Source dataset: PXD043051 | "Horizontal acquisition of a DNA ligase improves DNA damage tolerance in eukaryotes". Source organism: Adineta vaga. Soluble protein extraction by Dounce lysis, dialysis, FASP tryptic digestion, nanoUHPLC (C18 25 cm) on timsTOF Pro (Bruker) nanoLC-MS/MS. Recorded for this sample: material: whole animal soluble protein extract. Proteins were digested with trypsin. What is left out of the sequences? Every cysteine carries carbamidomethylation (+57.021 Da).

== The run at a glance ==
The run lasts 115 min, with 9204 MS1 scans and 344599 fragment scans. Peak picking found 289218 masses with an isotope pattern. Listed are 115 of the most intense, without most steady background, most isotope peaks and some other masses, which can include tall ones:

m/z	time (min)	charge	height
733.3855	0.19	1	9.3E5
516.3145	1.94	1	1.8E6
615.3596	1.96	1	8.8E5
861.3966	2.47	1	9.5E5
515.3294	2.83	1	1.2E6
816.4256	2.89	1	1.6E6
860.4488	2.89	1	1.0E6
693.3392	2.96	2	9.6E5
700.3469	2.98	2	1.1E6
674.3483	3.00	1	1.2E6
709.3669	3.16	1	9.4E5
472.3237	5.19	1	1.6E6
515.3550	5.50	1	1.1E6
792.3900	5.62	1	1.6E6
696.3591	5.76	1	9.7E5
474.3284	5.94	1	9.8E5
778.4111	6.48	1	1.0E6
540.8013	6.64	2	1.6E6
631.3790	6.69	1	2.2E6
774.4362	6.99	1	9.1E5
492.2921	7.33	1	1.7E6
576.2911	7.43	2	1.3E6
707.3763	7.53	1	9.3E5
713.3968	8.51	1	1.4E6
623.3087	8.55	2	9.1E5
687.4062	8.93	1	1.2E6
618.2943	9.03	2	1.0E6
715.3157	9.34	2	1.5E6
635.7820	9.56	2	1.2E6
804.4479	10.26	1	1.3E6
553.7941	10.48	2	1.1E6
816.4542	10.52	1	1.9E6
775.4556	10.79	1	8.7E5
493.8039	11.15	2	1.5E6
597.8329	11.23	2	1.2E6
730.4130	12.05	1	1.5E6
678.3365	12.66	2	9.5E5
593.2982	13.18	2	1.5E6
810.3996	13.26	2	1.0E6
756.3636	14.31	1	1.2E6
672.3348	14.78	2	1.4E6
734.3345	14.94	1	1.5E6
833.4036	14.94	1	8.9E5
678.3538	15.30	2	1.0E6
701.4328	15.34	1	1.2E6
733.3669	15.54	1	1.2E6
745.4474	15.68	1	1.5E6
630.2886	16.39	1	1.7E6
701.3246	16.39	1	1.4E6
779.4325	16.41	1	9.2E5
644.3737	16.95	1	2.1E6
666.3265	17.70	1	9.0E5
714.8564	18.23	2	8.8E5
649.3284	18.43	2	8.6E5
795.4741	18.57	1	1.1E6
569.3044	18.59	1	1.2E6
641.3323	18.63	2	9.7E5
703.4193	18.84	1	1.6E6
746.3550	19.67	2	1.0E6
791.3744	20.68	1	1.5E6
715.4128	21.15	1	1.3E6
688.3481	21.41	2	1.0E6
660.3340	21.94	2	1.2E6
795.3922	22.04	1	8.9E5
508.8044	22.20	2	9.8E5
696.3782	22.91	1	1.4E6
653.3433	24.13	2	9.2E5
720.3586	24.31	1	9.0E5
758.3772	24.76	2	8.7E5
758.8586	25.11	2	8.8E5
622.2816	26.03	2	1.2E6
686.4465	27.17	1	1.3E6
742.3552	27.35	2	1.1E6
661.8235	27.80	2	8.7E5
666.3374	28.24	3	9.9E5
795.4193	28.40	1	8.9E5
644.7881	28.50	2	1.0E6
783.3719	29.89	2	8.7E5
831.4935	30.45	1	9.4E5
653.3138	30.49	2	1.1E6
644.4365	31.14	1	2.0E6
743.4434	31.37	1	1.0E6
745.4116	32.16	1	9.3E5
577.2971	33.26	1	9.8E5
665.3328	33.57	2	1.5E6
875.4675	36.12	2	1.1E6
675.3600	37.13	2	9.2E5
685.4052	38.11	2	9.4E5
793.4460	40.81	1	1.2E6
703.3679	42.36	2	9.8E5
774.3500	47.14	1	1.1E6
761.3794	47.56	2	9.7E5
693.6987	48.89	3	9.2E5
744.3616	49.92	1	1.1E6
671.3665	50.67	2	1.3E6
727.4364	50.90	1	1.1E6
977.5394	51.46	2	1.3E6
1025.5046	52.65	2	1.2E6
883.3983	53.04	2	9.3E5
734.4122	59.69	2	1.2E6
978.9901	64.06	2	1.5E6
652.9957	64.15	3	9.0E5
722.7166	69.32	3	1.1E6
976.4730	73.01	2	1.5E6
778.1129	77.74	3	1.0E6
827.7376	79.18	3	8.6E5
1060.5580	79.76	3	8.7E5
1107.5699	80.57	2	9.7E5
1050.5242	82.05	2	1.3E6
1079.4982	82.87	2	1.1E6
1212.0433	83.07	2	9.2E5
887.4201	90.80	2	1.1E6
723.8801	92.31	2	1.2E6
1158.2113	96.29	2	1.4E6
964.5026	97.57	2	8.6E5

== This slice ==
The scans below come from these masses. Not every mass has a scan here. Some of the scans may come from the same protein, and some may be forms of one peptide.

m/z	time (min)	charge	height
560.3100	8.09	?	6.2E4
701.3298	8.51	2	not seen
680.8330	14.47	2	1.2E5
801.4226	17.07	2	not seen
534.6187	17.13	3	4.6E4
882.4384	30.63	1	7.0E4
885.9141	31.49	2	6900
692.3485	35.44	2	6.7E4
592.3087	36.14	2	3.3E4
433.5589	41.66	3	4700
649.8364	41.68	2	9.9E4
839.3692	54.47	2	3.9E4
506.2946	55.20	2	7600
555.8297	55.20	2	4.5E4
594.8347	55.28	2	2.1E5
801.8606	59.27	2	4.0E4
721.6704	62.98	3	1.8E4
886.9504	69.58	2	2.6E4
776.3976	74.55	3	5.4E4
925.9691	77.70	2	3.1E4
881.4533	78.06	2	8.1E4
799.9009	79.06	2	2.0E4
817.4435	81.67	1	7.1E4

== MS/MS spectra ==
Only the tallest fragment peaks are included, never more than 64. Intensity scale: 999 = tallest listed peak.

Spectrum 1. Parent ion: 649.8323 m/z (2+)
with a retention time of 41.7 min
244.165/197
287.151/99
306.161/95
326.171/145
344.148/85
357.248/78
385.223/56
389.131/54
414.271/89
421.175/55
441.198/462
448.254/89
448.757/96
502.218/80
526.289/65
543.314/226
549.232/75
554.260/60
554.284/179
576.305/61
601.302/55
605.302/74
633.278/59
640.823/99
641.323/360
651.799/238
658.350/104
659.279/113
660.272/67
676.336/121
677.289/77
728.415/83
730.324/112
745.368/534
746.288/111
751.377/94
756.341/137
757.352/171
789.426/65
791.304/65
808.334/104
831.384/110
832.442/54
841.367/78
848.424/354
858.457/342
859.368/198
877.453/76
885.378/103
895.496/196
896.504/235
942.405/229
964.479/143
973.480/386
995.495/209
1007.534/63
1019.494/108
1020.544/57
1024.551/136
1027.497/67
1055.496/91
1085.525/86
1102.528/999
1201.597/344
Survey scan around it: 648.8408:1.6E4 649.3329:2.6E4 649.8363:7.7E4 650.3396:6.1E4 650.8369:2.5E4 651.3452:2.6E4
Explained peaks: 244.165 y2+ +PK; 357.248 y3+ +L; 414.271 y4+ +G; 543.314 y5+ +E; 658.350 y6+ +D; 745.368 y7+ +S; 858.457 y8+ +L; 973.480 y9+ +D; 1102.528 y10+ +E; 1201.597 y11+ +V; 601.302 y11++; 326.171 b3+ +PVE; 441.198 b4+ +D; 554.284 b5+ +L; 641.323 b6+ +S; 756.341 b7+ +D; 885.378 b8+ +E; 942.405 b9+ +G; 1055.496 b10+ +L; 526.289 y5-NH3+; 1027.497 a10+; 640.823 precursor-H2O++; 344.148 int. VED; 389.131 int. SDEG
Top candidate: PVEDLSDEGLPK (99%)
Source protein: 26S proteasome non-ATPase regulatory subunit 6 (EDS130_LOCUS16953, A0A814JSQ4, Adineta ricciae)

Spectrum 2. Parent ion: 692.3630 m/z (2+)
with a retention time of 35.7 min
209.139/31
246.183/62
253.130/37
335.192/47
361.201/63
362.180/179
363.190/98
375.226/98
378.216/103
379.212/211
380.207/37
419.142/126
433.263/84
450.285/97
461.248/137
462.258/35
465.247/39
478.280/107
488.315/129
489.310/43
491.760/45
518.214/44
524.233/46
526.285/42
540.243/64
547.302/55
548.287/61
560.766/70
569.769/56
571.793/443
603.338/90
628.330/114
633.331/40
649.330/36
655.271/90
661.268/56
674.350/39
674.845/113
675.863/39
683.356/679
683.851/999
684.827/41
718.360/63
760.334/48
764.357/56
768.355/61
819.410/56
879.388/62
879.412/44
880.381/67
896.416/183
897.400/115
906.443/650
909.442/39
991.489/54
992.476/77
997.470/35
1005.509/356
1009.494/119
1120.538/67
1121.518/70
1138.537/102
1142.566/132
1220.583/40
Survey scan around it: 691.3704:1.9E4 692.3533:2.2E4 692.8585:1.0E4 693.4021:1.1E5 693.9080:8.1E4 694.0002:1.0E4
Explained peaks: 246.183 y2+ +VK; 375.226 y3+ +E; 488.315 y4+ +I; 603.338 y5+ +D; 718.360 y6+ +D; 819.410 y7+ +T; 906.443 y8+ +S; 1005.509 y9+ +V; 1142.566 y10+ +H; 571.793 y10++; 628.330 y11++ +I; 379.212 b3+ +QIH; 478.280 b4+ +V; 896.416 b8+; 1009.494 b9+ +I; 1138.537 b10+ +E; 569.769 b10++; 361.201 b3-H2O+; 362.180 b3-NH3+; 461.248 b4-NH3+; 547.302 b5-H2O+; 548.287 b5-NH3+; 649.330 b6-NH3+; 764.357 b7-NH3+; 879.388 b8-NH3+; 991.489 b9-H2O+; 992.476 b9-NH3+; 1120.538 b10-H2O+; 1121.518 b10-NH3+; 560.766 b10-H2O++; 1220.583 b11-NH3+; 450.285 a4+; 683.356 precursor-H2O++; 683.851 precursor-NH3++; 419.142 int. STDD
Top candidate: QIHVSTDDIEVK (99%)
Source protein: Pre-mRNA processing factor 4 (PRP4)-like domain-containing protein (JYZ213_LOCUS27624, A0A814XCZ0, Adineta steineri)

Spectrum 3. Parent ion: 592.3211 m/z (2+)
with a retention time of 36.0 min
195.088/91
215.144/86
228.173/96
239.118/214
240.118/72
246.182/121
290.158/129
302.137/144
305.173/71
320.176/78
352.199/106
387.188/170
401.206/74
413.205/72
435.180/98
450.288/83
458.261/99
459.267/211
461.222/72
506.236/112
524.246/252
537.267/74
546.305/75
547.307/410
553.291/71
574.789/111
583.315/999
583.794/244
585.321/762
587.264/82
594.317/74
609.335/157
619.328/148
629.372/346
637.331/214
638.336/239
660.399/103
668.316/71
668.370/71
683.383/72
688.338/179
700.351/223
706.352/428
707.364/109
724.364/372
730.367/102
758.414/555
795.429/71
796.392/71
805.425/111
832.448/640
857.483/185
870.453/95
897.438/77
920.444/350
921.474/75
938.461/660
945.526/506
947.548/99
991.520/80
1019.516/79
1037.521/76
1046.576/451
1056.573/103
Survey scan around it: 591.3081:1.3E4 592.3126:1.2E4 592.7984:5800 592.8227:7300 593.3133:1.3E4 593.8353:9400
Explained peaks: 246.182 y2+ +VK; 547.307 y5+ +SVD; 660.399 y6+ +I; 832.448 y8+ +GD; 945.526 y9+ +I; 1046.576 y10+ +T; 239.118 b2+ +HT; 352.199 b3+ +I; 524.246 b5+ +GD; 637.331 b6+ +I; 724.364 b7+ +S; 938.461 b9+ +VD; 1037.521 b10+ +V; 228.173 y2-H2O+; 506.236 b5-H2O+; 619.328 b6-H2O+; 706.352 b7-H2O+; 805.425 b8-H2O+; 920.444 b9-H2O+; 1019.516 b10-H2O+; 609.335 a6+; 583.315 precursor-H2O++; 302.137 int. SVD; 387.188 int. TIGD; 401.206 int. SVDV
Top candidate: HTIGDISVDVK (99%)
Source protein: RRM domain-containing protein (BJG266_LOCUS10859, A0A814SKS0, Adineta steineri)

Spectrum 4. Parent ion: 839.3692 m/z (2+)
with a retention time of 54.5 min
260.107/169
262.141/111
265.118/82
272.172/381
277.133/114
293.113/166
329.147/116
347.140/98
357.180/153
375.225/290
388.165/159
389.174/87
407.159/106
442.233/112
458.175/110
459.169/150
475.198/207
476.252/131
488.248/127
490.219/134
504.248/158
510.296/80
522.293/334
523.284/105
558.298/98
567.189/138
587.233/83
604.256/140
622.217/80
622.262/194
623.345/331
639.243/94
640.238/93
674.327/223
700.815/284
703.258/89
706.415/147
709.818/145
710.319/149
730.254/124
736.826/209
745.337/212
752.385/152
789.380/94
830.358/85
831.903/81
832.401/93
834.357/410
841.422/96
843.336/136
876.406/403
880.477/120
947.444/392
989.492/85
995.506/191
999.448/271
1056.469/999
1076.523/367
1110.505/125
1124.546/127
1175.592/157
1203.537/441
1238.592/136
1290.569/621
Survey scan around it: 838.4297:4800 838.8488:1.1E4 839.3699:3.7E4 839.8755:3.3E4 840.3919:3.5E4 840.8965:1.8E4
Explained peaks: 262.141 y2+ +DK; 375.225 y3+ +L; 522.293 y4+ +F; 623.345 y5+ +T; 752.385 y6+ +E; 999.448 y8+ +CS; 1056.469 y9+ +G; 1203.537 y10+ +F; 1290.569 y11+ +S; 709.818 y12++ +Q; 745.337 y13++ +A; 260.107 b3+ +GMA; 388.165 b4+ +Q; 475.198 b5+ +S; 622.262 b6+ +F; 700.815 y12-H2O++; 736.826 y13-NH3++; 458.175 b5-NH3+; 604.256 b6-H2O+; 830.358 precursor-H2O++; 710.319 y12++ isotope
Top candidate: GMAQSFGCSETFLDK (99%)
Source protein: a variant or close relative of 26S proteasome non-ATPase regulatory subunit 6 (EDS130_LOCUS16953, A0A814JSQ4, Adineta ricciae)
Another precursor seems to contribute: LDQFVSISDNDGQIK (2+), giving 357.180 b3+; 504.248 b4+; 789.380 y7+; 876.406 y8+; 989.492 y9+; 1076.523 y10+; 1175.592 y11+

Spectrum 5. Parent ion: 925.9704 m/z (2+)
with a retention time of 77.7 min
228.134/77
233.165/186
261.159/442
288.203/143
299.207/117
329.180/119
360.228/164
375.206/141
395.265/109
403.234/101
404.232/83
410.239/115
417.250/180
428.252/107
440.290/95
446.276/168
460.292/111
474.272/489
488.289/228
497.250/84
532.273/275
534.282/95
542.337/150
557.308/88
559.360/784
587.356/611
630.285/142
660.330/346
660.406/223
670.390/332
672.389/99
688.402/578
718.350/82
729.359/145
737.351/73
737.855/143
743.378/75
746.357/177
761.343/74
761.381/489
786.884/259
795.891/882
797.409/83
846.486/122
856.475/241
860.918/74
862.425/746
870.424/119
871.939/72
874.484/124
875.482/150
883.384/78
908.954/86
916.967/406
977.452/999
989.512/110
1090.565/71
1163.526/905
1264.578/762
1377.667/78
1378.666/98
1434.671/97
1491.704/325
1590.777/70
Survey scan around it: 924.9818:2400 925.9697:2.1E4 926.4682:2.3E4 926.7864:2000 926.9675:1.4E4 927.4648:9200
Explained peaks: 288.203 y2+ +LR; 403.234 y3+ +D; 532.273 y4+ +E; 660.330 y5+ +Q; 761.381 y6+ +T; 862.425 y7+ +T; 977.452 y8+ +D; 1163.526 y9+ +W; 1264.578 y10+ +T; 1377.667 y11+ +L; 1434.671 y12+ +G; 1491.704 y13+ +G; 746.357 y13++; 1590.777 y14+ +V; 795.891 y14++; 261.159 b2+ +LF; 360.228 b3+ +V; 417.250 b4+ +G; 474.272 b5+ +G; 587.356 b6+ +L; 688.402 b7+ +T; 874.484 b8+ +W; 989.512 b9+ +D; 1090.565 b10+ +T; 737.351 y13-H2O++; 786.884 y14-H2O++; 860.918 y15-NH3++; 670.390 b7-H2O+; 856.475 b8-H2O+; 233.165 a2+; 446.276 a5+; 559.360 a6+; 660.406 a7+; 846.486 a8+; 916.967 precursor-H2O++; 228.134 int. GGL; 329.180 int. GGLT; 1378.666 y11+ isotope
Top candidate: LFVGGLTWDTTQEDLR (99%)
Source protein: RRM domain-containing protein (BJG266_LOCUS10859, A0A814SKS0, Adineta steineri)

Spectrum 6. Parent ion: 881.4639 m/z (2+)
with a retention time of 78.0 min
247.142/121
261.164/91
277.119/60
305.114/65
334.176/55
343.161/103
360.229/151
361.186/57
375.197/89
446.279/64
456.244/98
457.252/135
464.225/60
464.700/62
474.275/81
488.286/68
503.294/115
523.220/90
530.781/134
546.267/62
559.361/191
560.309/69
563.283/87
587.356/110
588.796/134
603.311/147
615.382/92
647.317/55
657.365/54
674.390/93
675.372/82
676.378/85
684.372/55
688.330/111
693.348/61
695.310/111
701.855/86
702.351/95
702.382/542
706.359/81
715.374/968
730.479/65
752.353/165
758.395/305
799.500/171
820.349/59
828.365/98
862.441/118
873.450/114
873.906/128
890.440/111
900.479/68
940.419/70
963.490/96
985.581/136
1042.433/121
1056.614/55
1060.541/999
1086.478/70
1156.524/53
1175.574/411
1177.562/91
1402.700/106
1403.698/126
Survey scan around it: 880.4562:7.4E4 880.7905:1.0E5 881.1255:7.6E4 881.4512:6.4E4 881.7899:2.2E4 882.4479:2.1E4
Explained peaks: -
Top candidate: no confident match

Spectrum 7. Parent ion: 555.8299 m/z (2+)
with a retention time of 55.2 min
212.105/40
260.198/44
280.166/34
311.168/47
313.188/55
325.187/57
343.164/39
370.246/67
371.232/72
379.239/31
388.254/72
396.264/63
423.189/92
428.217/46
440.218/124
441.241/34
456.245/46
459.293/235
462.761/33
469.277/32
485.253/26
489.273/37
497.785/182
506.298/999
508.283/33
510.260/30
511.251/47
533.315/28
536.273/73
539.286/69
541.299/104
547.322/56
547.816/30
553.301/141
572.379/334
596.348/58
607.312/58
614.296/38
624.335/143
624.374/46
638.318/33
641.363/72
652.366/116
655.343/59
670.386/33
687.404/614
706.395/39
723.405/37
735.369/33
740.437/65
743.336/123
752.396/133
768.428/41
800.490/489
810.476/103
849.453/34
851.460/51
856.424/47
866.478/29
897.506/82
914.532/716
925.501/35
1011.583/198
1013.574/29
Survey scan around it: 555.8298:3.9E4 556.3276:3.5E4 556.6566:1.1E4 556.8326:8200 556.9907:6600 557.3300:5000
Explained peaks: 260.198 y2+ +LK; 388.254 y3+ +Q; 459.293 y4+ +A; 572.379 y5+ +L; 687.404 y6+ +D; 800.490 y7+ +L; 914.532 y8+ +N; 1011.583 y9+ +P; 506.298 y9++; 311.168 b3+ +VPN; 539.286 b5+ +LD; 652.366 b6+ +L; 723.405 b7+ +A; 851.460 b8+ +Q; 370.246 y3-H2O+; 371.232 y3-NH3+; 670.386 y6-NH3+; 897.506 y8-NH3+; 497.785 y9-NH3++; 624.374 a6+; 547.322 precursor-NH3++; 212.105 int. PN; 313.188 int. LAQ; 325.187 int. PNL; 343.164 int. NLD; 428.217 int. DLAQ; 440.218 int. PNLD; 456.245 int. NLDL; 553.301 int. PNLDL; 624.335 int. PNLDLA
Top candidate: VPNLDLAQLK (99%)
Source protein: 26S proteasome non-ATPase regulatory subunit 6 (EDS130_LOCUS16953, A0A814JSQ4, Adineta ricciae)

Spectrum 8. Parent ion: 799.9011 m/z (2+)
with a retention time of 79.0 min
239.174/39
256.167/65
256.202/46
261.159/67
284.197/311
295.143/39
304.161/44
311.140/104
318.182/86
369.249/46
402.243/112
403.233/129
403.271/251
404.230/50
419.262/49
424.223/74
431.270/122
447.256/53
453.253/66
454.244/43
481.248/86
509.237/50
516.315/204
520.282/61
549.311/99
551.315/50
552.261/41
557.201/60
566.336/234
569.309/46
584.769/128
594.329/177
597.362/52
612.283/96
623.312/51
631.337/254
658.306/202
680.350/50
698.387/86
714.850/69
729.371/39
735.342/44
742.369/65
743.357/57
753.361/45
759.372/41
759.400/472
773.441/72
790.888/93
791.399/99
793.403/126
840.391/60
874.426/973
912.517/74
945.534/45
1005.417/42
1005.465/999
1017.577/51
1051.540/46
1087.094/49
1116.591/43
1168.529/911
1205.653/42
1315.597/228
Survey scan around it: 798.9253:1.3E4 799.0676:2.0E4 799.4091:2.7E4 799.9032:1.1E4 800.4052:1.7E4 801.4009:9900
Explained peaks: 304.161 y2+ +ER; 403.233 y3+ +V; 516.315 y4+ +L; 631.337 y5+ +D; 759.400 y6+ +Q; 874.426 y7+ +D; 1005.465 y8+ +M; 1168.529 y9+ +Y; 584.769 y9++; 1315.597 y10+ +F; 658.306 y10++; 714.850 y11++ +L; 743.357 y12++ +G; 284.197 b3+ +LGL; 431.270 b4+ +F; 594.329 b5+ +Y; 840.391 b7+ +MD; 742.369 y6-NH3+; 256.202 a3+; 403.271 a4+; 566.336 a5+; 790.888 precursor-H2O++; 261.159 int. LF; 311.140 int. FY; 318.182 int. GLF; 424.223 int. LFY; 481.248 int. GLFY
Top candidate: LGLFYMDQDLVER (99%)
Source protein: a variant or close relative of 26S proteasome non-ATPase regulatory subunit 6 (EDS130_LOCUS16953, A0A814JSQ4, Adineta ricciae)
Another precursor seems to contribute: LAALLDVQPISDITK (2+), giving 256.167 b3+; 369.249 b4+; 597.362 b6+; 773.441 y7+

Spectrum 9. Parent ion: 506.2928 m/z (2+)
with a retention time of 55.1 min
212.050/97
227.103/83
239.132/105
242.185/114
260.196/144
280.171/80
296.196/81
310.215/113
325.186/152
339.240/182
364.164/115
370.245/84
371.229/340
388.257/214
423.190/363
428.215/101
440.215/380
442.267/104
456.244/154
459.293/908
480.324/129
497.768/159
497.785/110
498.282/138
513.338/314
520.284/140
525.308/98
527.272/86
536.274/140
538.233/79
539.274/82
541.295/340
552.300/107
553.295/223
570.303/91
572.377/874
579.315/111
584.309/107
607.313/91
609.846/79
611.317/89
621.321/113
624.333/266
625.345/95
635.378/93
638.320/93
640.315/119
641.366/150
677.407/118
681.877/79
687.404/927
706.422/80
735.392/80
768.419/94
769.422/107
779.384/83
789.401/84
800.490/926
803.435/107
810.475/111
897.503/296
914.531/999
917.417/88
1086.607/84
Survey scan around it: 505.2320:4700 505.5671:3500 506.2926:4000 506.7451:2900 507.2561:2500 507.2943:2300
Relative to scan 7, this peptide measures about 99.07 Da lighter. The two peak together, so the shorter may have broken off the longer in the ion source. The peaks in common include scan 7's y2+, y3+, y4+, y5+, y6+, y7+ and y8+. Moved by the same mass: that scan's b5+ to 440.215 (b4+ here), b6+ to 553.295 (b5+ here), b7+ to 624.333 (b6+ here).
Explained peaks: 260.196 y2+ +LK; 388.257 y3+ +Q; 459.293 y4+ +A; 572.377 y5+ +L; 687.404 y6+ +D; 800.490 y7+ +L; 914.531 y8+ +N; 325.186 b3+ +PNL; 440.215 b4+ +D; 553.295 b5+ +L; 624.333 b6+ +A; 242.185 y2-H2O+; 370.245 y3-H2O+; 371.229 y3-NH3+; 442.267 y4-NH3+; 897.503 y8-NH3+; 423.190 b4-NH3+; 536.274 b5-NH3+; 607.313 b6-NH3+; 497.785 precursor-NH3++; 428.215 int. DLAQ; 456.244 int. NLDL
Top candidate: PNLDLAQLK (99%)
Source protein: 26S proteasome non-ATPase regulatory subunit 6 (EDS130_LOCUS16953, A0A814JSQ4, Adineta ricciae)

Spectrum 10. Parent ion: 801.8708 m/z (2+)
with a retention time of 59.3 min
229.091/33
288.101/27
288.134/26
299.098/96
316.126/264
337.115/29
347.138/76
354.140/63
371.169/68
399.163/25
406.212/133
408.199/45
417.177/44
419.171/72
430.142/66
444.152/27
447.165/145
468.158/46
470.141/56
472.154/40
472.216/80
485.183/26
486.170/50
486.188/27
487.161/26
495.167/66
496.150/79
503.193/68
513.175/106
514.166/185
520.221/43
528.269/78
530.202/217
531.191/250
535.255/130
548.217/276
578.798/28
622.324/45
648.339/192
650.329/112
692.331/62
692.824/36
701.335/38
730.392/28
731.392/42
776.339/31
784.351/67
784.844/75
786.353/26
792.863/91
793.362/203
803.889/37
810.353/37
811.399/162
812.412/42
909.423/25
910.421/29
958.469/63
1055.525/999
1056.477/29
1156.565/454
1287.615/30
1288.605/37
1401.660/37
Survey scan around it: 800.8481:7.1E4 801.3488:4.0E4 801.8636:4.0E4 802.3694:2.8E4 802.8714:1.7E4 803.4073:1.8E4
Explained peaks: 406.212 y3+ +CVK; 535.255 y4+ +E; 648.339 y5+ +L; 811.399 y6+ +Y; 958.469 y7+ +F; 1055.525 y8+ +P; 528.269 y8++; 1156.565 y9+ +T; 578.798 y9++; 447.165 b4+; 548.217 b5+ +T; 430.142 b4-NH3+; 530.202 b5-H2O+; 531.191 b5-NH3+; 419.171 a4+; 520.221 a5+; 792.863 precursor-H2O++; 793.362 precursor-NH3++; 229.091 int. NN; 810.353 int. PFYLEC
Top candidate: ANNM(ox)TPFYLECVK (99%)
Source protein: 26S proteasome non-ATPase regulatory subunit 6 (EDS130_LOCUS16953, A0A814JSQ4, Adineta ricciae)

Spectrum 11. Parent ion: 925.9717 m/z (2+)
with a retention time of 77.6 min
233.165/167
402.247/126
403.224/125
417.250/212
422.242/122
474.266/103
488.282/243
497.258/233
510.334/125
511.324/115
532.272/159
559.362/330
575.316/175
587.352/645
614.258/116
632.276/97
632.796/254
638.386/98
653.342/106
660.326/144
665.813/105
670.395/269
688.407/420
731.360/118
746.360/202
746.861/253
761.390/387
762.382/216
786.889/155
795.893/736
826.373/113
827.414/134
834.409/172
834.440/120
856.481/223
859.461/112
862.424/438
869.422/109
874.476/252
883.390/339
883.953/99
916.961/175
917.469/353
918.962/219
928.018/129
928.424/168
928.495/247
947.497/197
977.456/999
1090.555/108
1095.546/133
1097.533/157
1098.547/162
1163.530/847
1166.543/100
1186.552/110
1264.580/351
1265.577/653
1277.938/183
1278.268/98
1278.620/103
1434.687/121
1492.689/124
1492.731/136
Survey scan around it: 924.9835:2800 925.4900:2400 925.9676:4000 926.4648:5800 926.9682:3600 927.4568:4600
The same precursor as scan 5 and at about the same time. The peaks in common include that scan's y6+, y7+, y8+, y9+, y10+, y12+, y13++ and y14++.
Explained peaks: 403.224 y3+ +DLR; 532.272 y4+ +E; 660.326 y5+ +Q; 761.390 y6+ +T; 862.424 y7+ +T; 977.456 y8+ +D; 1163.530 y9+ +W; 1264.580 y10+ +T; 632.796 y10++; 1434.687 y12+ +GL; 746.360 y13++ +G; 795.893 y14++ +V; 869.422 y15++ +F; 417.250 b4+; 474.266 b5+ +G; 587.352 b6+ +L; 688.407 b7+ +T; 874.476 b8+ +W; 1090.555 b10+ +DT; 786.889 y14-H2O++; 670.395 b7-H2O+; 856.481 b8-H2O+; 233.165 a2+; 559.362 a6+; 916.961 precursor-H2O++; 917.469 precursor-NH3++; 746.861 y13++ isotope
Top candidate: LFVGGLTWDTTQEDLR (99%)
Source protein: RRM domain-containing protein (BJG266_LOCUS10859, A0A814SKS0, Adineta steineri)

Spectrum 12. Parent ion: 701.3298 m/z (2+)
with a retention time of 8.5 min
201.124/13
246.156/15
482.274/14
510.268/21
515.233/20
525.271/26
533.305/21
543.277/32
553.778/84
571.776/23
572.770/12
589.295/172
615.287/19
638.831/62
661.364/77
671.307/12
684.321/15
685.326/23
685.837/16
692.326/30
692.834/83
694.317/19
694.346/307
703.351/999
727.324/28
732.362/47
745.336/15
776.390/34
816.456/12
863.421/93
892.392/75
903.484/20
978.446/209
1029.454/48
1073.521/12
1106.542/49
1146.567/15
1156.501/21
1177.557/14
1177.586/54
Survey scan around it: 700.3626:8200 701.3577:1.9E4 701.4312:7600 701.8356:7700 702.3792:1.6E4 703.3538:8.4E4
Explained peaks: 246.156 y2+ +AR; 732.362 y7+; 892.392 y8+ +C; 1029.454 y9+ +H; 515.233 y9++; 571.776 y10++ +L; 615.287 y11++ +S; 510.268 b5+; 1156.501 b11+; 482.274 a5+; 692.326 precursor-H2O++
Top candidate: ATSLHCSQVGDAR (90%)
Source protein: Pre-mRNA processing factor 4 (PRP4)-like domain-containing protein (JYZ213_LOCUS27624, A0A814XCZ0, Adineta steineri)

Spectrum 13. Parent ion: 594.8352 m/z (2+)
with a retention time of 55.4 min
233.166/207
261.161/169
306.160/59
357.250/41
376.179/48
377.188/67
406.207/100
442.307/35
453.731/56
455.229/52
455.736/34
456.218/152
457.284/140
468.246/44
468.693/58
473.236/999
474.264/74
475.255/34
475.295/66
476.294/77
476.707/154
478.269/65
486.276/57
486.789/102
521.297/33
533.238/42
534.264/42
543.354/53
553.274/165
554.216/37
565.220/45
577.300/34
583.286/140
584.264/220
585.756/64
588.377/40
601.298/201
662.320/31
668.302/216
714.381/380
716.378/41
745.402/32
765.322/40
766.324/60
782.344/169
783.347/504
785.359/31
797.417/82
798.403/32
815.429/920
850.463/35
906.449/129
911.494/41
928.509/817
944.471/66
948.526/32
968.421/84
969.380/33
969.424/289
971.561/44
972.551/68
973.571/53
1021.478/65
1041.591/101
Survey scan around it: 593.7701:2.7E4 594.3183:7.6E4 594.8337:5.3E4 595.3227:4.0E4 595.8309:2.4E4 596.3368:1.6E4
Explained peaks: 376.179 y3+ +NDK; 473.236 y4+ +P; 601.298 y5+ +Q; 714.381 y6+ +L; 815.429 y7+ +T; 928.509 y8+ +I; 1041.591 y9+ +L; 521.297 y9++; 261.161 b2+ +FL; 475.295 b4+ +IT; 588.377 b5+ +L; 455.229 y4-H2O+; 456.218 y4-NH3+; 583.286 y5-H2O+; 584.264 y5-NH3+; 797.417 y7-H2O+; 798.403 y7-NH3+; 911.494 y8-NH3+; 457.284 b4-H2O+; 233.166 a2+
Top candidate: FLITLQPNDK (50%) or FLLTLQPNDK (50%)
Source protein: 26S proteasome non-ATPase regulatory subunit 6 (EDS130_LOCUS16953, A0A814JSQ4, Adineta ricciae)

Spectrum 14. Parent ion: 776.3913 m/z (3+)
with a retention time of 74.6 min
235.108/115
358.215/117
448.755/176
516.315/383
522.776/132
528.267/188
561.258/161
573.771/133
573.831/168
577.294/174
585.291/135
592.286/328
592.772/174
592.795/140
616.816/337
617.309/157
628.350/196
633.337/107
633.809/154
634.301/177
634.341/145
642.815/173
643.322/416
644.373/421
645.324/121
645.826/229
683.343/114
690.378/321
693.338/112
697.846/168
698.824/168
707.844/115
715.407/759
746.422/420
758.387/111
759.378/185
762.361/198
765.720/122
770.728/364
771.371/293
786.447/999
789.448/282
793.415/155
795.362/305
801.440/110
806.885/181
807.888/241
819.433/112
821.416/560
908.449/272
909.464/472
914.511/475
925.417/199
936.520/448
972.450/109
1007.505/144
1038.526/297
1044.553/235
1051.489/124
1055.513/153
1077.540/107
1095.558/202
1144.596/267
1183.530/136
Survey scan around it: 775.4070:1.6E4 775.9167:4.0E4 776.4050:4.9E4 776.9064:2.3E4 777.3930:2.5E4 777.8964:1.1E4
Explained peaks: 516.315 y4+; 644.373 y5+ +Q; 715.407 y6+ +A; 358.215 y6++; 786.447 y7+ +A; 914.511 y8+ +Q; 1144.596 y10+ +TE; 561.258 b4+; 821.416 b6+ +FI; 908.449 b7+ +S; 1055.513 b8+ +F; 528.267 b8++; 592.286 b9++ +Q; 642.815 b10++ +T; 771.371 b12++ +EQ; 806.885 b13++ +A; 448.755 y8-H2O++; 633.809 b10-H2O++; 634.301 b10-NH3++; 698.824 b11-NH3++; 762.361 b12-H2O++; 793.415 a6+; 770.728 precursor-NH3+++; 235.108 int. SF
Top candidate: RPFCFISFQTEQAAQEVLR (99%)
Source protein: RRM domain-containing protein (BJG266_LOCUS10859, A0A814SKS0, Adineta steineri)
Another precursor seems to contribute: YRAELLYEGPQDDEAFLGIK (3+), giving 633.337 b5+; 746.422 b6+; 1007.505 y9+; 1038.526 b8+

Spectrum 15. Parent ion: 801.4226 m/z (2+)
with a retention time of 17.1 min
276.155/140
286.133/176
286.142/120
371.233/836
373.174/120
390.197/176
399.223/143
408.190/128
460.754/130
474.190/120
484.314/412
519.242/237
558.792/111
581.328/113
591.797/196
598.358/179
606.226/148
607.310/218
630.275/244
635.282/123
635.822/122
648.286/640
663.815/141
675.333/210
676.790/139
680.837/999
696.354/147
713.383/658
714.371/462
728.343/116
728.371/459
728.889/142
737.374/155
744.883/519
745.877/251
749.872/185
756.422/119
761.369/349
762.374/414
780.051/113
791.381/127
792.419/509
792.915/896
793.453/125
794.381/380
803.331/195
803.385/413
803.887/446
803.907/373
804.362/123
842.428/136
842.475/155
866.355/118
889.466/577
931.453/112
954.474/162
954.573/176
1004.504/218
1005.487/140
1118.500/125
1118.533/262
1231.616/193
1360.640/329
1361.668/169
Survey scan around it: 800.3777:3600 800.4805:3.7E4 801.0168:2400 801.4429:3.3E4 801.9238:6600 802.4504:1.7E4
Explained peaks: -
Top candidate: unknown

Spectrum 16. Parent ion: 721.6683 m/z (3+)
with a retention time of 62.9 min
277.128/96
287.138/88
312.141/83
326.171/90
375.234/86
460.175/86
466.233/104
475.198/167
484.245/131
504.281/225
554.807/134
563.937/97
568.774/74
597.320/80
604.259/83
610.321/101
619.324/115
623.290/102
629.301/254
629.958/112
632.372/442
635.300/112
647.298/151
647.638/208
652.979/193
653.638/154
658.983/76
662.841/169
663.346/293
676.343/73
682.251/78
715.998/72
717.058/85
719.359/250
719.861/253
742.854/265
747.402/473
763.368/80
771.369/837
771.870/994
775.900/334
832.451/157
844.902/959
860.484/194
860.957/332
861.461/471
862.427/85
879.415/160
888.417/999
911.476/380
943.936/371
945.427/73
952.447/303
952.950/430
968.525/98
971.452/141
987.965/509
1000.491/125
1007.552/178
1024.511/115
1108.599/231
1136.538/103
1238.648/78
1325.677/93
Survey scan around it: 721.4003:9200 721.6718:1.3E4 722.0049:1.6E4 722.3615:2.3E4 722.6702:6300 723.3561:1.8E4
Compared with scan 4, the neutral mass is about 485.26 Da heavier. Shared peaks include that scan's b5+. Shifted by that mass, divided by the ion's charge: scan 4's y2+ to 747.402 (y6+ here), y3+ to 860.484 (y7+ here), y4+ to 1007.552 (y8+ here), y5+ to 1108.599 (y9+ here), y12++ to 952.447 (y16++ here).
Explained peaks: 375.234 y3+ +LSR; 504.281 y4+ +E; 632.372 y5+ +K; 747.402 y6+ +D; 860.484 y7+ +L; 1007.552 y8+ +F; 1108.599 y9+ +T; 554.807 y9++; 619.324 y10++ +E; 662.841 y11++ +S; 742.854 y12++ +C; 771.369 y13++ +G; 844.902 y14++ +F; 888.417 y15++ +S; 952.447 y16++ +Q; 635.300 y16+++; 987.965 y17++ +A; 658.983 y17+++; 475.198 b5+; 610.321 y10-H2O++; 879.415 y15-H2O++; 943.936 y16-NH3++; 604.259 b6-H2O+; 715.998 precursor-NH3+++; 287.138 int. AQS; 771.870 y13++ isotope; 952.950 y16++ isotope
Top candidate: GMAQSFGCSETFLDKELSR (99%)
Source protein: a variant or close relative of 26S proteasome non-ATPase regulatory subunit 6 (EDS130_LOCUS16953, A0A814JSQ4, Adineta ricciae)

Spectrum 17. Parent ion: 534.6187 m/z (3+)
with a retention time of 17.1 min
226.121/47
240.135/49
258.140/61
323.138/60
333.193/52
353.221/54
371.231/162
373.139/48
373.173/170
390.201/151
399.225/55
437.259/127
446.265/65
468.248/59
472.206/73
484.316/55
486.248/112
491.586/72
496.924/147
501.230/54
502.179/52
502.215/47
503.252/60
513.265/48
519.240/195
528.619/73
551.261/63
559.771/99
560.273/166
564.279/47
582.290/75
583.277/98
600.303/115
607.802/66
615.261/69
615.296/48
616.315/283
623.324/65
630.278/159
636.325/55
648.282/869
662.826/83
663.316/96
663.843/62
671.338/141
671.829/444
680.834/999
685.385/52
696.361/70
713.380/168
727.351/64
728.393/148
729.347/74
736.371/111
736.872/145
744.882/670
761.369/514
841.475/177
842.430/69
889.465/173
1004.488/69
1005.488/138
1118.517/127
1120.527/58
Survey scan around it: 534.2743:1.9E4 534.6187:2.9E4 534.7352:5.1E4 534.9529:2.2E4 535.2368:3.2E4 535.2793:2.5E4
Explained peaks: -
Top candidate: not identified

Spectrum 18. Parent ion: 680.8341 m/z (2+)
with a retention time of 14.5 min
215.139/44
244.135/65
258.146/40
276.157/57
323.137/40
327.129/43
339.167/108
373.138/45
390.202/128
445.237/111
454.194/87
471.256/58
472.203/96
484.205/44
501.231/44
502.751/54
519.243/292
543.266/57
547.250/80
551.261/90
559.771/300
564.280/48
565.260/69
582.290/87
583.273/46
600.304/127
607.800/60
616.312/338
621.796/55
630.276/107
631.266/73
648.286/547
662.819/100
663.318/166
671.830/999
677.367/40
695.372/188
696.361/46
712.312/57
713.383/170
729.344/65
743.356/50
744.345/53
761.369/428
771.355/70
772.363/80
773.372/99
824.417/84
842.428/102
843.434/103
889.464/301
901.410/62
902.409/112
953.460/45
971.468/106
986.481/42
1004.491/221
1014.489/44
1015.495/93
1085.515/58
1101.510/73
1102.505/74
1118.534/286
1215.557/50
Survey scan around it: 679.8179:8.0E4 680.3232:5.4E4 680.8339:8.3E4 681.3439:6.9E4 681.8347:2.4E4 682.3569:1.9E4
Explained peaks: -
Top candidate: no peptide assigned

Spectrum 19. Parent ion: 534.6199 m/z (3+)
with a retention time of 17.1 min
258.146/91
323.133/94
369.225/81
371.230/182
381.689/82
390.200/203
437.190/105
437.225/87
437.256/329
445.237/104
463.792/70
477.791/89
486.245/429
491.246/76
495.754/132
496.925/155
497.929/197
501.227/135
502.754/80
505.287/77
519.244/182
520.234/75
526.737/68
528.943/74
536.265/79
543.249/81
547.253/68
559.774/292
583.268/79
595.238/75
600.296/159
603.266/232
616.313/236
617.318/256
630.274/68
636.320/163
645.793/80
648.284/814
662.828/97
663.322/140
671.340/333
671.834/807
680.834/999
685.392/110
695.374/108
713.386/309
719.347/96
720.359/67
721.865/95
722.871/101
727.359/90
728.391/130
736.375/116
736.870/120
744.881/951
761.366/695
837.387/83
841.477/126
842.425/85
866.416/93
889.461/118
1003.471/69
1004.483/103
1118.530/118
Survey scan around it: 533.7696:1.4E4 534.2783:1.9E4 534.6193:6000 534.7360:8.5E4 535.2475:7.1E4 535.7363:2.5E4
Explained peaks: -
Top candidate: unassigned

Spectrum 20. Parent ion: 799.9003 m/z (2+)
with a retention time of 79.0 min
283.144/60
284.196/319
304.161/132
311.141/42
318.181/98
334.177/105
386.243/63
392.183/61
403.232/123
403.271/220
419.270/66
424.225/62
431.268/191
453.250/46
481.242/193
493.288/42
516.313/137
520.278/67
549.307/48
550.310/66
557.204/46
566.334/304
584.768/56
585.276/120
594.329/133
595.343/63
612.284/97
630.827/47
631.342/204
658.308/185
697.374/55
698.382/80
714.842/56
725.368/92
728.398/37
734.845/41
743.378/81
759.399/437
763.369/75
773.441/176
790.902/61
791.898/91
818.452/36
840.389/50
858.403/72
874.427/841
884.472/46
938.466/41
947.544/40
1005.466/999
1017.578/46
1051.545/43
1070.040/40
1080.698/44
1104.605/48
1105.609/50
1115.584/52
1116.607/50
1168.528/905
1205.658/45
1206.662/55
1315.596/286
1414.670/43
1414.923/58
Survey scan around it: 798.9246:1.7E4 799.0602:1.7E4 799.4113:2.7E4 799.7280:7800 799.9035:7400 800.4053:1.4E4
Same precursor as scan 8 and at about the same time. Shared peaks include that scan's y6+, y7+, y8+, y9+, y9++, y10+, y10++ and y11++.
Explained peaks: 304.161 y2+ +ER; 403.232 y3+ +V; 516.313 y4+ +L; 631.342 y5+ +D; 759.399 y6+ +Q; 874.427 y7+ +D; 1005.466 y8+ +M; 1168.528 y9+ +Y; 584.768 y9++; 1315.596 y10+ +F; 658.308 y10++; 714.842 y11++ +L; 284.196 b3+ +LGL; 431.268 b4+ +F; 594.329 b5+ +Y; 725.368 b6+ +M; 840.389 b7+ +D; 734.845 y12-NH3++; 403.271 a4+; 566.334 a5+; 697.374 a6+; 790.902 precursor-H2O++; 283.144 int. FY-CO; 311.141 int. FY; 318.181 int. GLF; 424.225 int. LFY; 481.242 int. GLFY; 557.204 int. FYMD
Top candidate: LGLFYMDQDLVER (99%)
Source protein: a variant or close relative of 26S proteasome non-ATPase regulatory subunit 6 (EDS130_LOCUS16953, A0A814JSQ4, Adineta ricciae)

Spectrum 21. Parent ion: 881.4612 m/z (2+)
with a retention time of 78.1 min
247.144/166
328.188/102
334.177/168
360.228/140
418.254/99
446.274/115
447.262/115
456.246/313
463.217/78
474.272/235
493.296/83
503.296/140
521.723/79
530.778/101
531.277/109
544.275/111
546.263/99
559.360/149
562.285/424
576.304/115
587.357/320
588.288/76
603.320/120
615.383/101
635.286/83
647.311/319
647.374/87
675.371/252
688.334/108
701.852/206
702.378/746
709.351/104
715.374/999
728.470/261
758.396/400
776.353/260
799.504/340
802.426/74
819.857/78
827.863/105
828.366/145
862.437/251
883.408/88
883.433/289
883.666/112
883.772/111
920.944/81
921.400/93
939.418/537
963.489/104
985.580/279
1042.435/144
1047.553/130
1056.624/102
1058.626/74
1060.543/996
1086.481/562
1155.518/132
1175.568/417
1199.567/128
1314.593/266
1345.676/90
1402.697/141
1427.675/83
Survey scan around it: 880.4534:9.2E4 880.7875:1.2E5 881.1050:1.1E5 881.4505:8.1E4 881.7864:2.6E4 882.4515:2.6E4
Explained peaks: -
Top candidate: no reliable match

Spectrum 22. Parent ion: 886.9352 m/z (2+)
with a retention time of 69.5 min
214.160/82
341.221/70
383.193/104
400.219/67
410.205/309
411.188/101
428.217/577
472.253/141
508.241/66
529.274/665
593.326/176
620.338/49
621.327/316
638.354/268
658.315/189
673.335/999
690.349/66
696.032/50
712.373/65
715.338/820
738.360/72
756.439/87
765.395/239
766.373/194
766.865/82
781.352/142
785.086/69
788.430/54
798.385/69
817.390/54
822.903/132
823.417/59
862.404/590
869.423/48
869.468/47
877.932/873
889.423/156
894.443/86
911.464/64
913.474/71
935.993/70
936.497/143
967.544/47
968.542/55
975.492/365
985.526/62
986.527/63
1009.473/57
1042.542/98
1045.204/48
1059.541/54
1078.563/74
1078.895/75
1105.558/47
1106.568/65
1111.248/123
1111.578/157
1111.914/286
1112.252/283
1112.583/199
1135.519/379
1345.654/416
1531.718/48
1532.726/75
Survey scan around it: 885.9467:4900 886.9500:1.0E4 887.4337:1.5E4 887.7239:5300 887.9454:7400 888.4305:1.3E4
Explained peaks: 472.253 y4+; 529.274 y5+ +G; 658.315 y6+ +E; 715.338 y7+ +G; 862.404 y8+ +F; 975.492 y9+ +L; 1135.519 y10+ +C; 1345.654 y12+ +PI; 673.335 y12++; 1531.718 y14+ +GE; 766.373 y14++; 822.903 y15++ +L; 428.217 b4+; 638.354 b6+ +PI; 798.385 b7+ +C; 911.464 b8+ +L; 410.205 b4-H2O+; 411.188 b4-NH3+; 508.241 b5-NH3+; 620.338 b6-H2O+; 621.327 b6-NH3+; 781.352 b7-NH3+; 894.443 b8-NH3+; 400.219 a4+; 877.932 precursor-H2O++; 1532.726 y14+ isotope
Top candidate: QLGEPICLFGEGPAER (99%)
Source protein: Pre-mRNA processing factor 4 (PRP4)-like domain-containing protein (JYZ213_LOCUS27624, A0A814XCZ0, Adineta steineri)

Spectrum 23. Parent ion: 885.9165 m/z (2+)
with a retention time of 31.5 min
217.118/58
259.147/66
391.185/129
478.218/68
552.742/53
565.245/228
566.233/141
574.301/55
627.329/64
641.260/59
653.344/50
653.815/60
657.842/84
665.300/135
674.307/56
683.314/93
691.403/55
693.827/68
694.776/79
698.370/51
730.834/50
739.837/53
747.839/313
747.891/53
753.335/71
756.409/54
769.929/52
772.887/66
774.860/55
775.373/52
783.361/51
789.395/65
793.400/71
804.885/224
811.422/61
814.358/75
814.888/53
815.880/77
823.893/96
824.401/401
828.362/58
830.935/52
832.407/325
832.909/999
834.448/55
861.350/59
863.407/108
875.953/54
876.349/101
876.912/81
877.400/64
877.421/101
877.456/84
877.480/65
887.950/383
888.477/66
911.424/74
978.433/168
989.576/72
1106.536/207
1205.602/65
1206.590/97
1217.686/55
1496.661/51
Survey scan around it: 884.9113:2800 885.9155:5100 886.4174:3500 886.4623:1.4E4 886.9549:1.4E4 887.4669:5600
Explained peaks: 391.185 y3+ +DEK; 478.218 y4+ +S; 565.245 y5+ +S; 863.407 y8+ +GQL; 978.433 y9+ +D; 1106.536 y10+ +K; 1205.602 y11+ +V; 683.314 y12++ +C; 747.839 y13++ +E; 566.233 b4+; 665.300 b5+ +V; 793.400 b6+ +K; 1206.590 b10+; 674.307 y12-H2O++; 259.147 b2-H2O+; 775.373 b6-H2O+; 739.837 b13-NH3++; 876.912 precursor-H2O++; 877.400 precursor-NH3++; 877.421 precursor-H2O++ isotope
Top candidate: YLECVKDGQLSSDEK (99%)
Source protein: 26S proteasome non-ATPase regulatory subunit 6 (EDS130_LOCUS16953, A0A814JSQ4, Adineta ricciae)

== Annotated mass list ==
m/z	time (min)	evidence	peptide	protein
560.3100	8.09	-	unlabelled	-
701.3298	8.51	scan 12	ATSLHCSQVGDAR	Pre-mRNA processing factor 4 (PRP4)-like domain-containing protein (A0A814XCZ0)
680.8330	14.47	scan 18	unlabelled	-
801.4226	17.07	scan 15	unlabelled	-
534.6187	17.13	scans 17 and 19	unlabelled	-
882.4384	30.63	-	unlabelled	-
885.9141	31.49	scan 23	YLECVKDGQLSSDEK	26S proteasome non-ATPase regulatory subunit 6 (A0A814JSQ4)
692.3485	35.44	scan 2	QIHVSTDDIEVK	Pre-mRNA processing factor 4 (PRP4)-like domain-containing protein (A0A814XCZ0)
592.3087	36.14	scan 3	HTIGDISVDVK	RRM domain-containing protein (A0A814SKS0)
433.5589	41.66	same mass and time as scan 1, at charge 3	PVEDLSDEGLPK	26S proteasome non-ATPase regulatory subunit 6 (A0A814JSQ4)
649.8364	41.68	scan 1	PVEDLSDEGLPK	26S proteasome non-ATPase regulatory subunit 6 (A0A814JSQ4)
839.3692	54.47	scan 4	GMAQSFGCSETFLDK	a variant or close relative of 26S proteasome non-ATPase regulatory subunit 6 (A0A814JSQ4)
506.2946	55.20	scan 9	PNLDLAQLK	26S proteasome non-ATPase regulatory subunit 6 (A0A814JSQ4)
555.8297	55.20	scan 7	VPNLDLAQLK	26S proteasome non-ATPase regulatory subunit 6 (A0A814JSQ4)
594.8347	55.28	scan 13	FLITLQPNDK (I or L uncertain)	26S proteasome non-ATPase regulatory subunit 6 (A0A814JSQ4)
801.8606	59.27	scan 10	ANNM(ox)TPFYLECVK	26S proteasome non-ATPase regulatory subunit 6 (A0A814JSQ4)
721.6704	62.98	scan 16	GMAQSFGCSETFLDKELSR	a variant or close relative of 26S proteasome non-ATPase regulatory subunit 6 (A0A814JSQ4)
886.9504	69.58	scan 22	QLGEPICLFGEGPAER	Pre-mRNA processing factor 4 (PRP4)-like domain-containing protein (A0A814XCZ0)
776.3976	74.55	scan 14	RPFCFISFQTEQAAQEVLR	RRM domain-containing protein (A0A814SKS0)
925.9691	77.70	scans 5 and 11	LFVGGLTWDTTQEDLR	RRM domain-containing protein (A0A814SKS0)
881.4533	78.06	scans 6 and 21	unlabelled	-
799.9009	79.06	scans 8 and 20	LGLFYMDQDLVER	a variant or close relative of 26S proteasome non-ATPase regulatory subunit 6 (A0A814JSQ4)
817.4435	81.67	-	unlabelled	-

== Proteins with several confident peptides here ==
- Scans 1, 4, 7, 8, 9, 10, 13, 16, 20 and 23: 9 peptides of 26S proteasome non-ATPase regulatory subunit 6 (EDS130_LOCUS16953, A0A814JSQ4, Adineta ricciae) or of its close relatives.
- Scans 2, 12 and 22: 3 peptides of Pre-mRNA processing factor 4 (PRP4)-like domain-containing protein (JYZ213_LOCUS27624, A0A814XCZ0, Adineta steineri). These scans cover residues 80-91, 96-111 and 204-216 of its 510 residues.
- Scans 3, 5, 11 and 14: 3 peptides of RRM domain-containing protein (BJG266_LOCUS10859, A0A814SKS0, Adineta steineri). These scans cover residues 77-92, 243-261 and 265-275 of its 480 residues.